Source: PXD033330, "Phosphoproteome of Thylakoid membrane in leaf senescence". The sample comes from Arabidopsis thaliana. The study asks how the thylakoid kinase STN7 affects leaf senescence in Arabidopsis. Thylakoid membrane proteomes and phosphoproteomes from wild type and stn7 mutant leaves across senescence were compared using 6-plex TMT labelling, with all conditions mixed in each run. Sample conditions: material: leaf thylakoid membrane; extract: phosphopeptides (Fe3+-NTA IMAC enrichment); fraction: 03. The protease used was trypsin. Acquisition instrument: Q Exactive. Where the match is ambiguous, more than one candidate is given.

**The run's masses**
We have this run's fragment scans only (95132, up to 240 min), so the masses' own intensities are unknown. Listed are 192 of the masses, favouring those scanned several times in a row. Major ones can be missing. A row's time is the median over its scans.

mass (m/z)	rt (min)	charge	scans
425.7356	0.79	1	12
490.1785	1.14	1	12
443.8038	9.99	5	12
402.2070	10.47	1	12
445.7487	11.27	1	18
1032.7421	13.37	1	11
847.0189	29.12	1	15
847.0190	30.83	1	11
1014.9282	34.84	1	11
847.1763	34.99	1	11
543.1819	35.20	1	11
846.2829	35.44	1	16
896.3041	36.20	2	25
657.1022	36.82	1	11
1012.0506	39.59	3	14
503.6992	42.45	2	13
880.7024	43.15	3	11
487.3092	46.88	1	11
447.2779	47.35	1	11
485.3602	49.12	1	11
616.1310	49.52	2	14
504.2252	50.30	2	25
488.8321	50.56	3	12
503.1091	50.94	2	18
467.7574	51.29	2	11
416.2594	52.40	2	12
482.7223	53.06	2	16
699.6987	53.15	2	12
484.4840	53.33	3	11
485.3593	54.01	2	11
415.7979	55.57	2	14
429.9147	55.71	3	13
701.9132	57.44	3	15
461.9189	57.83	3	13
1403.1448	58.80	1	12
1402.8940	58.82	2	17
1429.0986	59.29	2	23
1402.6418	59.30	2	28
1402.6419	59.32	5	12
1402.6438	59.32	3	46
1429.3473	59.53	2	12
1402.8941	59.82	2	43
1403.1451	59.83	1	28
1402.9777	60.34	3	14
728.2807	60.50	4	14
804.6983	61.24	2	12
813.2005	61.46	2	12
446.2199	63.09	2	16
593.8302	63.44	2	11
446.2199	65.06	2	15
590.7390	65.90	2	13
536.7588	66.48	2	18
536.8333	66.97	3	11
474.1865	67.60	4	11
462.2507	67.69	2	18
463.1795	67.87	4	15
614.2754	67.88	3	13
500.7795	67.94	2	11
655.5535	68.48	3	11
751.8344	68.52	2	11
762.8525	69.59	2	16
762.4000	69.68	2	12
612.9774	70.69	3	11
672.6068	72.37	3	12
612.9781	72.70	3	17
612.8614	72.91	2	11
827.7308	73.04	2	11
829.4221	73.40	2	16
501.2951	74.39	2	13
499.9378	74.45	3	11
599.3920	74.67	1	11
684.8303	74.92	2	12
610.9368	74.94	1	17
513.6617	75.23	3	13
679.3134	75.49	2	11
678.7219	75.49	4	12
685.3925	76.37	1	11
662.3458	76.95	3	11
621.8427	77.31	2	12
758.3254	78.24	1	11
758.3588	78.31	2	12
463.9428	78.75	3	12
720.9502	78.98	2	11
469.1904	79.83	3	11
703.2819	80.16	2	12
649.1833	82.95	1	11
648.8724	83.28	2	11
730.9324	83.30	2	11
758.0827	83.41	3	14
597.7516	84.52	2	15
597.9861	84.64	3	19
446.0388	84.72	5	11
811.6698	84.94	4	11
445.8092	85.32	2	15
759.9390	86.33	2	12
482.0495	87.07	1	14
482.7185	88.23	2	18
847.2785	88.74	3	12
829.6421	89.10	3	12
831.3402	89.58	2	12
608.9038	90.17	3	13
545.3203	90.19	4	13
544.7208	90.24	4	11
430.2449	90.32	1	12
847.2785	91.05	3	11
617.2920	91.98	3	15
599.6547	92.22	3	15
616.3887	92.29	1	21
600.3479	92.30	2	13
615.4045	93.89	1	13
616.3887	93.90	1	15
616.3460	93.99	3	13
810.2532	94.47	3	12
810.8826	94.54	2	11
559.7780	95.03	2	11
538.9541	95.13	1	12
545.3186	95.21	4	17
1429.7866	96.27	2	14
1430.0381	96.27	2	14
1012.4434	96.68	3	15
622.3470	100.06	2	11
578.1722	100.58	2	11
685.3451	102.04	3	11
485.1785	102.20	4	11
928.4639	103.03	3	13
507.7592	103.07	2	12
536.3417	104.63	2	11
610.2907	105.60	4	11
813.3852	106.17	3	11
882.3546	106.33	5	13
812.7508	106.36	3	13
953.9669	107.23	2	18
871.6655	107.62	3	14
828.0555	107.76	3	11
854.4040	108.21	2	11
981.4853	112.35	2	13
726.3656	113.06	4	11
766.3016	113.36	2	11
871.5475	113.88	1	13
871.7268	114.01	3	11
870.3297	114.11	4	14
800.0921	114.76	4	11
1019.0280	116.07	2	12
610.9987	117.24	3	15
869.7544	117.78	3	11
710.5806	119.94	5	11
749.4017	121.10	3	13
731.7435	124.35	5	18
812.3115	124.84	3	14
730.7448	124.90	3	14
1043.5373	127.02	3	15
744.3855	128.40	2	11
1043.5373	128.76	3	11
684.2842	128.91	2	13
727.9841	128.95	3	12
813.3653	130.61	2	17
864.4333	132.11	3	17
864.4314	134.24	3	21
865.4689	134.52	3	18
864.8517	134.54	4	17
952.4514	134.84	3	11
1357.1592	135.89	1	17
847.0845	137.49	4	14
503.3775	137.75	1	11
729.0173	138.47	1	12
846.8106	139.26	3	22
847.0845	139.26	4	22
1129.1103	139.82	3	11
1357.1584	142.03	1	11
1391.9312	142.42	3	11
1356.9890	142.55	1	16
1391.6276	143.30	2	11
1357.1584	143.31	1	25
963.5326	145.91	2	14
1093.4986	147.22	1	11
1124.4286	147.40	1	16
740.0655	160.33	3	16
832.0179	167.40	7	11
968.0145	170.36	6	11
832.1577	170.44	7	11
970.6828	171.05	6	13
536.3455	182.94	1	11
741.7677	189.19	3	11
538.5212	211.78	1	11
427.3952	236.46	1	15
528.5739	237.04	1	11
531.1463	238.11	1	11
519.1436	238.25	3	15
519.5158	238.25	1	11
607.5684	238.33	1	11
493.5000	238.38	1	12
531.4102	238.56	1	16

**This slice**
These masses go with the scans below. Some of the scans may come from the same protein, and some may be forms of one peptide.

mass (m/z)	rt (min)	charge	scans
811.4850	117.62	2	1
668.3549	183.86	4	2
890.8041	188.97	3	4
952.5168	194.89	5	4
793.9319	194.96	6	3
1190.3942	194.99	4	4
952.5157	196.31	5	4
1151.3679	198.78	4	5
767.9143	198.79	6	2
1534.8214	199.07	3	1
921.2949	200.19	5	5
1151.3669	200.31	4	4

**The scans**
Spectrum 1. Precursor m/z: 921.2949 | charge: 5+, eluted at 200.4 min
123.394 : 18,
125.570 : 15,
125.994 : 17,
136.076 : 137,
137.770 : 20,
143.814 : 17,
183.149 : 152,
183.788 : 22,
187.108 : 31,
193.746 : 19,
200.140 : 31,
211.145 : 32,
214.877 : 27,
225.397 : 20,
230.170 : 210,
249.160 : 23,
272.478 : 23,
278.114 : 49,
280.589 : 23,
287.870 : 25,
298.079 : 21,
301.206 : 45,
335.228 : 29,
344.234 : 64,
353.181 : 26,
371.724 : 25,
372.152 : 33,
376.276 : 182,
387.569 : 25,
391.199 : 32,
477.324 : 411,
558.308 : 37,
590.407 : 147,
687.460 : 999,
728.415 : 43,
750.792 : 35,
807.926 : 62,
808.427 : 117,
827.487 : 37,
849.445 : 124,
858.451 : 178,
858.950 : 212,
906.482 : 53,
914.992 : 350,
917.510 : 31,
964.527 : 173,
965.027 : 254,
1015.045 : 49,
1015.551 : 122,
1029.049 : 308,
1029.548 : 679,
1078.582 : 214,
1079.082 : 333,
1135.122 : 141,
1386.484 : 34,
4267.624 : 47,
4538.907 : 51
Peaks accounted for: 376.276 y1 | 477.324 y2 | 590.407 y3 | 687.460 y4 | 344.234 y4²⁺ | 301.206 b1 | 558.308 b3 | 728.415 b5 | 827.487 b6 | 807.926 b13²⁺ | 858.451 b14²⁺ | 914.992 b15²⁺ | 964.527 b16²⁺ | 1029.049 b17²⁺ | 1078.582 b18²⁺ | 1135.122 b19²⁺ | 335.228 y4-H2O²⁺ | 849.445 b14-H2O²⁺ | 906.482 b15-NH3²⁺ | 183.149 PL-CO internal | 211.145 PL internal | 278.114 YN internal | 372.152 NEQ internal | 391.199 LYN internal | 136.076 imm Y | 230.170 tag ion | 808.427 b13²⁺ isotope | 858.950 b14²⁺ isotope | 965.027 b16²⁺ isotope | 1029.548 b17²⁺ isotope | 1079.082 b18²⁺ isotope
Possible sequences:
- (+229.16)-AQEAVVNGRPFSETLVEVLYNINEQLQTDDVDVPLTK(+229.16) (prob. 90%)
Source protein: ATP synthase gamma chain 1, chloroplastic (ATPC1, Q01908)

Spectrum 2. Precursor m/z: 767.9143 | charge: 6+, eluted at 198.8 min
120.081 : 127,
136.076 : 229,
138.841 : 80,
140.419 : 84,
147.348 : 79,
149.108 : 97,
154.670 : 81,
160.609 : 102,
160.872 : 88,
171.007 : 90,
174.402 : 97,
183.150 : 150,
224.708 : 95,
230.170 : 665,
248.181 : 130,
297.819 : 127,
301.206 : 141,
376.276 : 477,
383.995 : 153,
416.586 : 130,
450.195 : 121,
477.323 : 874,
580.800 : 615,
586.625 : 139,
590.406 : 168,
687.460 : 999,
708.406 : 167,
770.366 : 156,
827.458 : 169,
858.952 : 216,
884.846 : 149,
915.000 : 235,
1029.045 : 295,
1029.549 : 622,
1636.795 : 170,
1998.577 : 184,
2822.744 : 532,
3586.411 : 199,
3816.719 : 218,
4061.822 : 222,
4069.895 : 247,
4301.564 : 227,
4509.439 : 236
Same neutral mass as scan 1, in a different charge state, but 2 min earlier. Recurring here: scan 1's b1, b15²⁺, b17²⁺, y1, y2, y3 and y4.
Peaks accounted for: 376.276 y1 | 477.323 y2 | 590.406 y3 | 687.460 y4 | 301.206 b1 | 915.000 b15²⁺ | 1029.045 b17²⁺ | 120.081 imm F | 136.076 imm Y | 230.170 tag ion | 1029.549 b17²⁺ isotope
Possible sequences:
- (+229.16)-AQEAVVNGRPFSETLVEVLYNINEQLQTDDVDVPLTK(+229.16) (prob. 60%)
Source protein: ATP synthase gamma chain 1, chloroplastic (ATPC1, Q01908), if the peptide is right

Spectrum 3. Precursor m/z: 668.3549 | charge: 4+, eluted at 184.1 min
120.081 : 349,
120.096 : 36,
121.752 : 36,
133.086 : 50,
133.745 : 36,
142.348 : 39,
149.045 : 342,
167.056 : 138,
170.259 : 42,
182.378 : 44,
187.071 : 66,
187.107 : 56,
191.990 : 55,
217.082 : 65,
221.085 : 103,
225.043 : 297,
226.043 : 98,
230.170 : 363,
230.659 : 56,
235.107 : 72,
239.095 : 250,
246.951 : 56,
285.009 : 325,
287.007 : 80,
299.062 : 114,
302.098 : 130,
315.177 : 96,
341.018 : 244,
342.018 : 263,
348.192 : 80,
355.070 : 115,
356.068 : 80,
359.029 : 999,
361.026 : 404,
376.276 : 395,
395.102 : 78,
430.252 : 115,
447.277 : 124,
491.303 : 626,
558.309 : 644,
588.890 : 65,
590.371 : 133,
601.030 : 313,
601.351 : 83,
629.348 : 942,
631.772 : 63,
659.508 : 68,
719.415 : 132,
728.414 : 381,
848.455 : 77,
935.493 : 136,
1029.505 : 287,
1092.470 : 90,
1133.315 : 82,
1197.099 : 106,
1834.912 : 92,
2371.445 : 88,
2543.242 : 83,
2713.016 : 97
Peaks accounted for: 376.276 y1 | 491.303 y2 | 590.371 y3 | 719.415 y4 | 848.455 y5 | 935.493 y6 | 430.252 b2 | 558.309 b3 | 629.348 b4 | 728.414 b5 | 1029.505 b8 | 601.351 a4 | 302.098 ADD internal | 348.192 FSL internal | 120.081 imm F | 230.170 tag ion
Possible sequences:
- (+229.16)-EAQAVADDVFSLFISEEVDK(+229.16) (prob. 99%)
Source protein: ATP synthase gamma chain 1, chloroplastic (ATPC1, Q01908)

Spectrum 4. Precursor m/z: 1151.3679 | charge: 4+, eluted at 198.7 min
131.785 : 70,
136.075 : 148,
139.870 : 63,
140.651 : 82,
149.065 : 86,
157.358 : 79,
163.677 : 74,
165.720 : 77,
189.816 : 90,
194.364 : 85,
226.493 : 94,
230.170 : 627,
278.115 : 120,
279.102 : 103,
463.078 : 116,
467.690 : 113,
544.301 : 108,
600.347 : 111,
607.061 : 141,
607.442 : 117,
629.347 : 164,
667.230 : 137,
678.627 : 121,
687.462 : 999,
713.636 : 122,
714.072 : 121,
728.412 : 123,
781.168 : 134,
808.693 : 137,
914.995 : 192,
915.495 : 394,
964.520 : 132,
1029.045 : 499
Same neutral mass as scan 1, at another charge, but 2 min earlier. Shared peaks include scan 1's b5, b15²⁺, b16²⁺, b17²⁺ and y4.
Peaks accounted for: 687.462 y4 | 915.495 y14²⁺ | 629.347 b4 | 728.412 b5 | 914.995 b15²⁺ | 964.520 b16²⁺ | 1029.045 b17²⁺ | 278.115 YN internal | 136.075 imm Y | 230.170 tag ion
Possible sequences:
- (+229.16)-AQEAVVNGRPFSETLVEVLYNINEQLQTDDVDVPLTK(+229.16) (prob. 60%)
Source protein: ATP synthase gamma chain 1, chloroplastic (ATPC1, Q01908), if the peptide is right

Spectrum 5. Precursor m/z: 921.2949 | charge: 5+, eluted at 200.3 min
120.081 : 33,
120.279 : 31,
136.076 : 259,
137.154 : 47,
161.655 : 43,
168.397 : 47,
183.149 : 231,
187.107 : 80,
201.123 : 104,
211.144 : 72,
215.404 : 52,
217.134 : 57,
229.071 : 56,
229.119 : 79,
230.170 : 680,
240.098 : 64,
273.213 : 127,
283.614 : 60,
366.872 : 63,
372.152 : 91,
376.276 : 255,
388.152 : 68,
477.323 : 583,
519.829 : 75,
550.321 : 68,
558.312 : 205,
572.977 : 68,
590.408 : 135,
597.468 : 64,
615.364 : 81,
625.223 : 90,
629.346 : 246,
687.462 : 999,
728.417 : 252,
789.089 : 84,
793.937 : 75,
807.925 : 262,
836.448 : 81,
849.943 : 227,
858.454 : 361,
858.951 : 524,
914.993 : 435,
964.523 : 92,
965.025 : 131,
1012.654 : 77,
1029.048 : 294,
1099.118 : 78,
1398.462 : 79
Same precursor as scan 1 and at about the same time. Recurring here: that scan's b14²⁺, b15²⁺, b16²⁺, b17²⁺, y1, y2, y3 and y4.
Peaks accounted for: 376.276 y1 | 477.323 y2 | 590.408 y3 | 687.462 y4 | 558.312 b3 | 629.346 b4 | 728.417 b5 | 807.925 b13²⁺ | 858.454 b14²⁺ | 914.993 b15²⁺ | 964.523 b16²⁺ | 1029.048 b17²⁺ | 849.943 b14-NH3²⁺ | 273.213 a1 | 183.149 PL-CO internal | 201.123 VE-CO internal | 211.144 PL internal | 229.119 VE internal | 372.152 NEQ internal | 120.081 imm F | 136.076 imm Y | 230.170 tag ion | 858.951 b14²⁺ isotope | 965.025 b16²⁺ isotope
Possible sequences:
- (+229.16)-AQEAVVNGRPFSETLVEVLYNINEQLQTDDVDVPLTK(+229.16) (prob. 90%)
Source protein: ATP synthase gamma chain 1, chloroplastic (ATPC1, Q01908)

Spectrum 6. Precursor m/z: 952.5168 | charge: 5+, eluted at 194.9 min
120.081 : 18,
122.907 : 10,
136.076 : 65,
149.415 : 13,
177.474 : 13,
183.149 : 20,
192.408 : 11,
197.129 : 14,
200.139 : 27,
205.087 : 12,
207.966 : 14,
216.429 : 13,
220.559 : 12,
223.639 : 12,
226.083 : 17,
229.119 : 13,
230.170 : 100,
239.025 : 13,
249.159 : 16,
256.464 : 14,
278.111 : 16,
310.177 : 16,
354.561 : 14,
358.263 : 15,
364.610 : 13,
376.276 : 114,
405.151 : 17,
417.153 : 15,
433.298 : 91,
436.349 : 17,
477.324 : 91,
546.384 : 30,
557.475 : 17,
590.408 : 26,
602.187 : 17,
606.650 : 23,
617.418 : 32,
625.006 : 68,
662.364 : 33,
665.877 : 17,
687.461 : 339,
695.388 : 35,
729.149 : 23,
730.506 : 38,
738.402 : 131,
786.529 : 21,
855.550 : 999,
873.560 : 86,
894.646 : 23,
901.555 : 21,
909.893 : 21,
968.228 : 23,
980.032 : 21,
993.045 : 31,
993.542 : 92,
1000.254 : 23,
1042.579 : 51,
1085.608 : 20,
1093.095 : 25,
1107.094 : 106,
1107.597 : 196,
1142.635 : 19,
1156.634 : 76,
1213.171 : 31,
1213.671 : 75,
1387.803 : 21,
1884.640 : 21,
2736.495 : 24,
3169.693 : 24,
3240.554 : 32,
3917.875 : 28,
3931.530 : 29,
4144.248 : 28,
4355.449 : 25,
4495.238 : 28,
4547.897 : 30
Compared with scan 1, this peptide measures about 156.11 Da heavier. Recurring here: scan 1's y1, y2, y3 and y4. Moved by the same mass, divided by the ion's charge: scan 1's b15²⁺ to 993.045 (b16²⁺ here), b16²⁺ to 1042.579 (b17²⁺ here), b17²⁺ to 1107.094 (b18²⁺ here), b18²⁺ to 1156.634 (b19²⁺ here), b19²⁺ to 1213.171 (b20²⁺ here).
Peaks accounted for: 376.276 y1 | 477.324 y2 | 590.408 y3 | 687.461 y4 | 786.529 y5 | 901.555 y6 | 993.045 b16²⁺ | 662.364 b16³⁺ | 1042.579 b17²⁺ | 695.388 b17³⁺ | 1107.094 b18²⁺ | 738.402 b18³⁺ | 1156.634 b19²⁺ | 1213.171 b20²⁺ | 358.263 y1-H2O | 120.081 imm F | 136.076 imm Y | 230.170 tag ion | 1107.597 b18²⁺ isotope | 1213.671 b20²⁺ isotope
Possible sequences:
- (+229.16)-RAQEAVVNGRPFSETLVEVLYNINEQLQTDDVDVPLTK(+229.16) (prob. 90%)
Source protein: ATP synthase gamma chain 1, chloroplastic (ATPC1, Q01908)

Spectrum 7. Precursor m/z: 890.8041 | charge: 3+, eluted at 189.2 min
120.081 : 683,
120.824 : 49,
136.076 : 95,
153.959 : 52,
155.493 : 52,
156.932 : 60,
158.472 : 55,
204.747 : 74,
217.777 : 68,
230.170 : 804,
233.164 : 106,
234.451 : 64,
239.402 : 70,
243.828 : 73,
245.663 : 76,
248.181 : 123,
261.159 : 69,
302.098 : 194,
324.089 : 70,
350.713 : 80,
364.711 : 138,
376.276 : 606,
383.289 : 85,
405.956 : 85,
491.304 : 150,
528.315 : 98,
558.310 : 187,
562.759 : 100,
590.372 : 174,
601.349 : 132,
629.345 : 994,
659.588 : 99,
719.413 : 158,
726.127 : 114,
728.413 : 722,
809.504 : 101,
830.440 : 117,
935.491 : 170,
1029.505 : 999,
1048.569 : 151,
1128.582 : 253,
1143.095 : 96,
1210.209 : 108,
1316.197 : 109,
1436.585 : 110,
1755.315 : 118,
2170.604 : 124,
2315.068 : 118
Same neutral mass as scan 3, in a different charge state, but 5 min later. Shared peaks include scan 3's b4, b5, b8, y1, y2, y3, y4 and y6.
Peaks accounted for: 376.276 y1 | 491.304 y2 | 590.372 y3 | 719.413 y4 | 935.491 y6 | 1048.569 y7 | 558.310 b3 | 629.345 b4 | 728.413 b5 | 1029.505 b8 | 1128.582 b9 | 830.440 y5-H2O | 601.349 a4 | 233.164 LF-CO internal | 261.159 LF internal | 302.098 ADD internal | 120.081 imm F | 230.170 tag ion
Possible sequences:
- (+229.16)-EAQAVADDVFSLFISEEVDK(+229.16) (prob. 99%)
Source protein: ATP synthase gamma chain 1, chloroplastic (ATPC1, Q01908)

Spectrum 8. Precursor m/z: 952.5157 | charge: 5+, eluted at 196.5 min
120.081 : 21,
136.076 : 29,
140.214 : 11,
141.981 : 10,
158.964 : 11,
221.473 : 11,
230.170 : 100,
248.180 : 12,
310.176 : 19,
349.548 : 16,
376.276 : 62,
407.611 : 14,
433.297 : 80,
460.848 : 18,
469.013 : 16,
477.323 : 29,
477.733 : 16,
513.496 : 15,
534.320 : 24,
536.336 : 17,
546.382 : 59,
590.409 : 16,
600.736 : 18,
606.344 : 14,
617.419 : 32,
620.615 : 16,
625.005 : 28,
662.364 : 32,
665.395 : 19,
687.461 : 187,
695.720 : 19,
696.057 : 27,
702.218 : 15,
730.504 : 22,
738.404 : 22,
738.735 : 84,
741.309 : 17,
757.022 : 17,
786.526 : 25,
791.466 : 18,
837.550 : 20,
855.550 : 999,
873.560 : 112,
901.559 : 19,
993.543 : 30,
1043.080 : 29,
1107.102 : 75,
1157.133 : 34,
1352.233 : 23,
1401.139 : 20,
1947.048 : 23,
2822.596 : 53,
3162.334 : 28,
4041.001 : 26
Same precursor as scan 6, but 2 min later. Shared peaks include that scan's b18²⁺, b18³⁺, y1, y2, y3, y4, y5 and y6.
Peaks accounted for: 376.276 y1 | 477.323 y2 | 590.409 y3 | 687.461 y4 | 786.526 y5 | 901.559 y6 | 662.364 b16³⁺ | 1107.102 b18²⁺ | 738.404 b18³⁺ | 120.081 imm F | 136.076 imm Y | 230.170 tag ion
Possible sequences:
- (+229.16)-RAQEAVVNGRPFSETLVEVLYNINEQLQTDDVDVPLTK(+229.16) (prob. 60%)
Source protein: ATP synthase gamma chain 1, chloroplastic (ATPC1, Q01908), if the peptide is right

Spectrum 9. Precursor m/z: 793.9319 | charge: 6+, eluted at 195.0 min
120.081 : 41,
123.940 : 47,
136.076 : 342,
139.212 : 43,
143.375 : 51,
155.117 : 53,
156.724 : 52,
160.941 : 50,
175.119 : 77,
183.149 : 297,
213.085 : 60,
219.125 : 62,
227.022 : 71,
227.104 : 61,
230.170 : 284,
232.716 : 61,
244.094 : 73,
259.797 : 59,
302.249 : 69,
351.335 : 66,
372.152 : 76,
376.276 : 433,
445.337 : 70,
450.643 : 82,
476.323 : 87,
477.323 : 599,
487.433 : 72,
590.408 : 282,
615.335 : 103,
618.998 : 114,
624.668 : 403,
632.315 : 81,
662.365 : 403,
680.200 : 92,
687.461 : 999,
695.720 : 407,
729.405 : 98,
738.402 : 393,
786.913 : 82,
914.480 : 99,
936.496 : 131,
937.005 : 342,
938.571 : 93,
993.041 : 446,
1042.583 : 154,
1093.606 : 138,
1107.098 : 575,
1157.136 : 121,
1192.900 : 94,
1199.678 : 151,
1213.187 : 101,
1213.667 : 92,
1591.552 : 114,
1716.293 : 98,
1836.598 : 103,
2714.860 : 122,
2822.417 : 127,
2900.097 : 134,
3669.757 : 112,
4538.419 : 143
The same neutral mass as scan 6, at another charge and at about the same time. The peaks in common include that scan's b16³⁺, b17²⁺, b18²⁺, b18³⁺, y1, y2, y3 and y4.
Peaks accounted for: 376.276 y1 | 477.323 y2 | 590.408 y3 | 687.461 y4 | 936.496 b15²⁺ | 624.668 b15³⁺ | 993.041 b16²⁺ | 662.365 b16³⁺ | 1042.583 b17²⁺ | 1107.098 b18²⁺ | 738.402 b18³⁺ | 244.094 NE internal | 372.152 NEQ internal | 120.081 imm F | 136.076 imm Y | 230.170 tag ion
Possible sequences:
- (+229.16)-RAQEAVVNGRPFSETLVEVLYNINEQLQTDDVDVPLTK(+229.16) (prob. 60%)
Source protein: ATP synthase gamma chain 1, chloroplastic (ATPC1, Q01908), if the peptide is right

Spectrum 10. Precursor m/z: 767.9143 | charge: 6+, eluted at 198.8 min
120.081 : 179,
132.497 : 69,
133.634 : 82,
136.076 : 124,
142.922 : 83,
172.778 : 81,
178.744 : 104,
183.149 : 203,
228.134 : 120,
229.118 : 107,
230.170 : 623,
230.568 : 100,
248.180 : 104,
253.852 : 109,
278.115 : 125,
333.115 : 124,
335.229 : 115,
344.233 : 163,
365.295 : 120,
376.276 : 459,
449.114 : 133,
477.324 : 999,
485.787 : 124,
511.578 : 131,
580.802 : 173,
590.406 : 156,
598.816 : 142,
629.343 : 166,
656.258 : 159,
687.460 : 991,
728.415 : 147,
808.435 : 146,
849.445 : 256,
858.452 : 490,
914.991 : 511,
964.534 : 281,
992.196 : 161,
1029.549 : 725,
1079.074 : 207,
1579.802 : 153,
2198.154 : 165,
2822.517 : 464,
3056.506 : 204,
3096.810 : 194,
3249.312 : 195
Same neutral mass as scan 1, at another charge, but 2 min earlier. Shared peaks include that scan's b14²⁺, b15²⁺, b16²⁺, y1, y2, y3, y4 and y4²⁺.
Peaks accounted for: 376.276 y1 | 477.324 y2 | 590.406 y3 | 687.460 y4 | 344.233 y4²⁺ | 629.343 b4 | 728.415 b5 | 858.452 b14²⁺ | 914.991 b15²⁺ | 964.534 b16²⁺ | 335.229 y4-H2O²⁺ | 849.445 b14-H2O²⁺ | 228.134 NI internal | 229.118 VE internal | 278.115 YN internal | 120.081 imm F | 136.076 imm Y | 230.170 tag ion
Possible sequences:
- (+229.16)-AQEAVVNGRPFSETLVEVLYNINEQLQTDDVDVPLTK(+229.16) (prob. 90%)
Source protein: ATP synthase gamma chain 1, chloroplastic (ATPC1, Q01908)

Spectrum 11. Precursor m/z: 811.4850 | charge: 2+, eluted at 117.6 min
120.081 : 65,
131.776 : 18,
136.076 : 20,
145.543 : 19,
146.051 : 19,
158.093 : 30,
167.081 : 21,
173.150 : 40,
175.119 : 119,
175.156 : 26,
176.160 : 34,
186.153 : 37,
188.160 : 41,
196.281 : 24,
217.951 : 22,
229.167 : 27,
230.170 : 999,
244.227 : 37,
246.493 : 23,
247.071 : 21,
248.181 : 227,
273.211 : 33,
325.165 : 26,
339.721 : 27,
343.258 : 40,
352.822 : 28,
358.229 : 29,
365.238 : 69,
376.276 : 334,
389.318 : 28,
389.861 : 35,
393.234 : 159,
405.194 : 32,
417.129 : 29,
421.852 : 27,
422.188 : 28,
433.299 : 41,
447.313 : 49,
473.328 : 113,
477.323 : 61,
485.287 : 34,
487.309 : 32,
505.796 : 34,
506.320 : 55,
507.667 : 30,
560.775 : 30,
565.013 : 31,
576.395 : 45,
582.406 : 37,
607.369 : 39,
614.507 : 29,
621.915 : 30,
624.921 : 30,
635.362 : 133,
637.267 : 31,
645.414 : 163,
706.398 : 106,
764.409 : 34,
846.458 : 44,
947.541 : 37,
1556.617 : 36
Peaks accounted for: 376.276 y1 | 447.313 y2 | 645.414 y4 | 393.234 b1 | 506.320 b2 | 635.362 b3 | 706.398 b4 | 846.458 b6-H2O | 365.238 a1 | 607.369 a3 | 136.076 imm Y | 230.170 tag ion
Possible sequences:
- (+229.16)-YLEAGTLPTAK(+229.16) (prob. 99%)
Source protein: ATP synthase gamma chain 1, chloroplastic (ATPC1, Q01908)

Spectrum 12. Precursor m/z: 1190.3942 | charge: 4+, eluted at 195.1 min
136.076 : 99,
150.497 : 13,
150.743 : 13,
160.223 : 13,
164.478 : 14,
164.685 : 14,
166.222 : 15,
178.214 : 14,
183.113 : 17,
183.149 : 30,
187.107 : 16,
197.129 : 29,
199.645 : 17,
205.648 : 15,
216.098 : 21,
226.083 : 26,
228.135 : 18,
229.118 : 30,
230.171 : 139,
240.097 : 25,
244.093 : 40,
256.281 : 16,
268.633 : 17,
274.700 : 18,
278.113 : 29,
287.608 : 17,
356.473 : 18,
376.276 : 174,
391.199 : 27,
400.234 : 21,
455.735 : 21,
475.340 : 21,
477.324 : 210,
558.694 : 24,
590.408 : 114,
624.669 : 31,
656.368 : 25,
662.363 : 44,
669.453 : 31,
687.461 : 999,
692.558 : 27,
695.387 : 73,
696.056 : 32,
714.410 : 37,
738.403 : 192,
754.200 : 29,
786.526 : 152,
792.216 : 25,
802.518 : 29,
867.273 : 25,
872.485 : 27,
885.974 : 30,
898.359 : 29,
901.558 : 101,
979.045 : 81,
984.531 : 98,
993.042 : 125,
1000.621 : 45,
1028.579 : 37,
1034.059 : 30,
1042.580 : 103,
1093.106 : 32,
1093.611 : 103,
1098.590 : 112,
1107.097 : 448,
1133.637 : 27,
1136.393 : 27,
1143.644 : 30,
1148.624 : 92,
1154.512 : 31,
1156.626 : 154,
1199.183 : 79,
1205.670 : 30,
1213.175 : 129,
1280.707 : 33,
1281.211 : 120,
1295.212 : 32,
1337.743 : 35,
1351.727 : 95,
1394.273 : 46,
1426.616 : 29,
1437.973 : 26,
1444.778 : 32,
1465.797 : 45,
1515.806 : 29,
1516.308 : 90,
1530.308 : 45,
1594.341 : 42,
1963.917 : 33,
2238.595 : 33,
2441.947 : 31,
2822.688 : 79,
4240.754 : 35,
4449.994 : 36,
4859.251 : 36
Same neutral mass as scan 6, at another charge and at about the same time. The peaks in common include scan 6's b19²⁺, b20²⁺, y1, y2, y3, y4, y5 and y6.
Peaks accounted for: 376.276 y1 | 477.324 y2 | 590.408 y3 | 687.461 y4 | 786.526 y5 | 901.558 y6 | 1000.621 y7 | 714.410 b4 | 885.974 b14²⁺ | 624.669 b15³⁺ | 993.042 b16²⁺ | 662.363 b16³⁺ | 1042.580 b17²⁺ | 695.387 b17³⁺ | 1107.097 b18²⁺ | 738.403 b18³⁺ | 1156.626 b19²⁺ | 1213.175 b20²⁺ | 1351.727 b22²⁺ | 669.453 y4-H2O | 1594.341 y26-NH3²⁺ | 984.531 b16-NH3²⁺ | 1034.059 b17-NH3²⁺ | 1098.590 b18-NH3²⁺ | 197.129 VP internal | 216.098 NE-CO internal | 226.083 NE-H2O internal | 228.135 NI internal | 229.118 VE internal | 244.093 NE internal | 278.113 YN internal | 391.199 LYN internal | 136.076 imm Y | 230.171 tag ion
Possible sequences:
- (+229.16)-RAQEAVVNGRPFSETLVEVLYNINEQLQTDDVDVPLTK(+229.16) (prob. 90%)
Source protein: ATP synthase gamma chain 1, chloroplastic (ATPC1, Q01908)

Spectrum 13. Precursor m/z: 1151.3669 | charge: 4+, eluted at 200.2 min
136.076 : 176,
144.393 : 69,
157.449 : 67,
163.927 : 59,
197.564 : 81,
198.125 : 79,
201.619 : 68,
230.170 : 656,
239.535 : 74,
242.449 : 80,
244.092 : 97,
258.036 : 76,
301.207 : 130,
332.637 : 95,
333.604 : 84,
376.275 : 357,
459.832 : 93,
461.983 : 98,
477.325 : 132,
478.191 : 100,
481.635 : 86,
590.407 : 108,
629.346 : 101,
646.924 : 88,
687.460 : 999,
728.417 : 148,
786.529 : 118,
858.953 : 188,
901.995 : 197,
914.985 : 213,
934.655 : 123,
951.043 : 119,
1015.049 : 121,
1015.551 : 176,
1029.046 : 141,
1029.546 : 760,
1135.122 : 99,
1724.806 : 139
The same neutral mass as scan 1, in a different charge state and at about the same time. Recurring here: scan 1's b5, b15²⁺, b17²⁺, b19²⁺, y1, y2, y3 and y4.
Peaks accounted for: 376.275 y1 | 477.325 y2 | 590.407 y3 | 687.460 y4 | 786.529 y5 | 301.207 b1 | 629.346 b4 | 728.417 b5 | 914.985 b15²⁺ | 1029.046 b17²⁺ | 1135.122 b19²⁺ | 244.092 NE internal | 136.076 imm Y | 230.170 tag ion
Possible sequences:
- (+229.16)-AQEAVVNGRPFSETLVEVLYNINEQLQTDDVDVPLTK(+229.16) (prob. 90%)
Source protein: ATP synthase gamma chain 1, chloroplastic (ATPC1, Q01908)

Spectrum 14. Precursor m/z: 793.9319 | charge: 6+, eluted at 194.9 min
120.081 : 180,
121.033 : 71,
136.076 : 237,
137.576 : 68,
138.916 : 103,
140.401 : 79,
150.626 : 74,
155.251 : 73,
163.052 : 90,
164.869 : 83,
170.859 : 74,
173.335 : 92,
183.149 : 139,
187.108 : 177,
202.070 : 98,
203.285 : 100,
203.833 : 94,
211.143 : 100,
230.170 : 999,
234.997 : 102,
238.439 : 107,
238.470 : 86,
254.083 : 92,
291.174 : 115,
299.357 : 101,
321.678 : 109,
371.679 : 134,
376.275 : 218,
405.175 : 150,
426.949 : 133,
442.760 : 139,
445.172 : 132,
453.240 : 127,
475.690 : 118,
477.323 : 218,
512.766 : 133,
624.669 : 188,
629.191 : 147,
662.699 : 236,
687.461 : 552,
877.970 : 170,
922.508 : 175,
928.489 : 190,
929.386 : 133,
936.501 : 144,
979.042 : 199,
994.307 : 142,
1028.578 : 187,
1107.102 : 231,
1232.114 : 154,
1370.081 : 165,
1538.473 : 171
The same neutral mass as scan 12, in a different charge state and at about the same time. Recurring here: that scan's b15³⁺, b18²⁺, y1, y2 and y4.
Peaks accounted for: 376.275 y1 | 477.323 y2 | 687.461 y4 | 442.760 b6²⁺ | 936.501 b15²⁺ | 624.669 b15³⁺ | 1107.102 b18²⁺ | 120.081 imm F | 136.076 imm Y | 230.170 tag ion
Possible sequences:
- (+229.16)-RAQEAVVNGRPFSETLVEVLYNINEQLQTDDVDVPLTK(+229.16) (prob. 60%)
Source protein: ATP synthase gamma chain 1, chloroplastic (ATPC1, Q01908), if the peptide is right

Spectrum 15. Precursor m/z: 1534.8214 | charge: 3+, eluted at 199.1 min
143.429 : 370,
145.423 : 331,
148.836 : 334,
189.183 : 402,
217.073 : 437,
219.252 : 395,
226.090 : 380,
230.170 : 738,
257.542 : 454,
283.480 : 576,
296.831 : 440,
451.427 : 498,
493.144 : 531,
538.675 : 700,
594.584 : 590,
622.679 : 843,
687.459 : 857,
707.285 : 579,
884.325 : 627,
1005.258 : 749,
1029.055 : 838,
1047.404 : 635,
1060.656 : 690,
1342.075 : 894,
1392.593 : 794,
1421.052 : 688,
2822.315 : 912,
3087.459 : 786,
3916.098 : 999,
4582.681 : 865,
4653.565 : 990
Peaks accounted for: 687.459 y4 | 1029.055 b17²⁺ | 230.170 tag ion
Possible sequences:
- (+229.16)-AQEAVVNGRPFSETLVEVLYNINEQLQTDDVDVPLTK(+229.16) (prob. 60%)
Source protein: ATP synthase gamma chain 1, chloroplastic (ATPC1, Q01908), if the peptide is right

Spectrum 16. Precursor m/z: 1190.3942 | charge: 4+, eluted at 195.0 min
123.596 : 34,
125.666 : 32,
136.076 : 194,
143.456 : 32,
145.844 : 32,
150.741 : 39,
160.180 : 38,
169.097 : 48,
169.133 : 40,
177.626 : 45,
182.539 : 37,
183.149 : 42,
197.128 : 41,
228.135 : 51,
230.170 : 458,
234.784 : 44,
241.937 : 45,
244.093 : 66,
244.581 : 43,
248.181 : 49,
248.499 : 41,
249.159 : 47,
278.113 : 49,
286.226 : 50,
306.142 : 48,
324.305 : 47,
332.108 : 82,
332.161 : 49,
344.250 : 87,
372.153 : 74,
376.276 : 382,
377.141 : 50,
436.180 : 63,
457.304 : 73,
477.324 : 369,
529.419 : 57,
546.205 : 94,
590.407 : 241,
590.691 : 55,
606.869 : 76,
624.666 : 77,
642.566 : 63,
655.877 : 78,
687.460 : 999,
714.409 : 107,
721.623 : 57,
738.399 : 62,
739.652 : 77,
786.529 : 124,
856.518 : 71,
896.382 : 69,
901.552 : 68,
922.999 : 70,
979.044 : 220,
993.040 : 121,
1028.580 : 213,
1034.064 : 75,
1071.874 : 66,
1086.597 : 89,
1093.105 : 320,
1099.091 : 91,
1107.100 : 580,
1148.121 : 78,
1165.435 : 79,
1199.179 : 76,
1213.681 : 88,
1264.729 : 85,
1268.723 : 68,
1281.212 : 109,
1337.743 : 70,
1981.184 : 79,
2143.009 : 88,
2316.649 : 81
Same precursor as scan 12 and at about the same time. The peaks in common include scan 12's b18²⁺, b18³⁺, y1, y2, y3, y4, y5 and y6.
Peaks accounted for: 376.276 y1 | 477.324 y2 | 590.407 y3 | 687.460 y4 | 786.529 y5 | 901.552 y6 | 457.304 b2 | 714.409 b4 | 655.877 b10²⁺ | 624.666 b15³⁺ | 993.040 b16²⁺ | 1107.100 b18²⁺ | 738.399 b18³⁺ | 1034.064 b17-NH3²⁺ | 1148.121 b19-NH3²⁺ | 169.133 VP-CO internal | 197.128 VP internal | 228.135 NI internal | 244.093 NE internal | 278.113 YN internal | 332.108 TDD internal | 332.161 PFS internal | 372.153 NEQ internal | 136.076 imm Y | 230.170 tag ion
Possible sequences:
- (+229.16)-RAQEAVVNGRPFSETLVEVLYNINEQLQTDDVDVPLTK(+229.16) (prob. 90%)
Source protein: ATP synthase gamma chain 1, chloroplastic (ATPC1, Q01908)

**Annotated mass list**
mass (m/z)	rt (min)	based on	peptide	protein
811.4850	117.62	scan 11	(+229.16)-YLEAGTLPTAK(+229.16)	ATPC1
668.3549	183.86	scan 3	(+229.16)-EAQAVADDVFSLFISEEVDK(+229.16)	ATPC1
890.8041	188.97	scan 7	(+229.16)-EAQAVADDVFSLFISEEVDK(+229.16)	ATPC1
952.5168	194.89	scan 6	(+229.16)-RAQEAVVNGRPFSETLVEVLYNINEQLQTDDVDVPLTK(+229.16)	ATPC1
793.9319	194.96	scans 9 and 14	(+229.16)-RAQEAVVNGRPFSETLVEVLYNINEQLQTDDVDVPLTK(+229.16) (uncertain)	ATPC1, if the peptide is right
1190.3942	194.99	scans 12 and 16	(+229.16)-RAQEAVVNGRPFSETLVEVLYNINEQLQTDDVDVPLTK(+229.16)	ATPC1
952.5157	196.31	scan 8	(+229.16)-RAQEAVVNGRPFSETLVEVLYNINEQLQTDDVDVPLTK(+229.16) (uncertain)	ATPC1, if the peptide is right
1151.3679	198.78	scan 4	(+229.16)-AQEAVVNGRPFSETLVEVLYNINEQLQTDDVDVPLTK(+229.16) (uncertain)	ATPC1, if the peptide is right
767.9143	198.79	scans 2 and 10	(+229.16)-AQEAVVNGRPFSETLVEVLYNINEQLQTDDVDVPLTK(+229.16)	ATPC1
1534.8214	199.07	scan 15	(+229.16)-AQEAVVNGRPFSETLVEVLYNINEQLQTDDVDVPLTK(+229.16) (uncertain)	ATPC1, if the peptide is right
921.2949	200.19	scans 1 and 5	(+229.16)-AQEAVVNGRPFSETLVEVLYNINEQLQTDDVDVPLTK(+229.16)	ATPC1
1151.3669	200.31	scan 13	(+229.16)-AQEAVVNGRPFSETLVEVLYNINEQLQTDDVDVPLTK(+229.16)	ATPC1

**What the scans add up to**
- Scans 1, 3, 5, 6, 7, 10, 11, 12, 13 and 16: 4 peptides of ATP synthase gamma chain 1, chloroplastic (ATPC1, Q01908). These scans cover residues 83-120 and 188-218 of its 373 residues. Scans 2, 4, 8, 9, 14 and 15 may belong here too.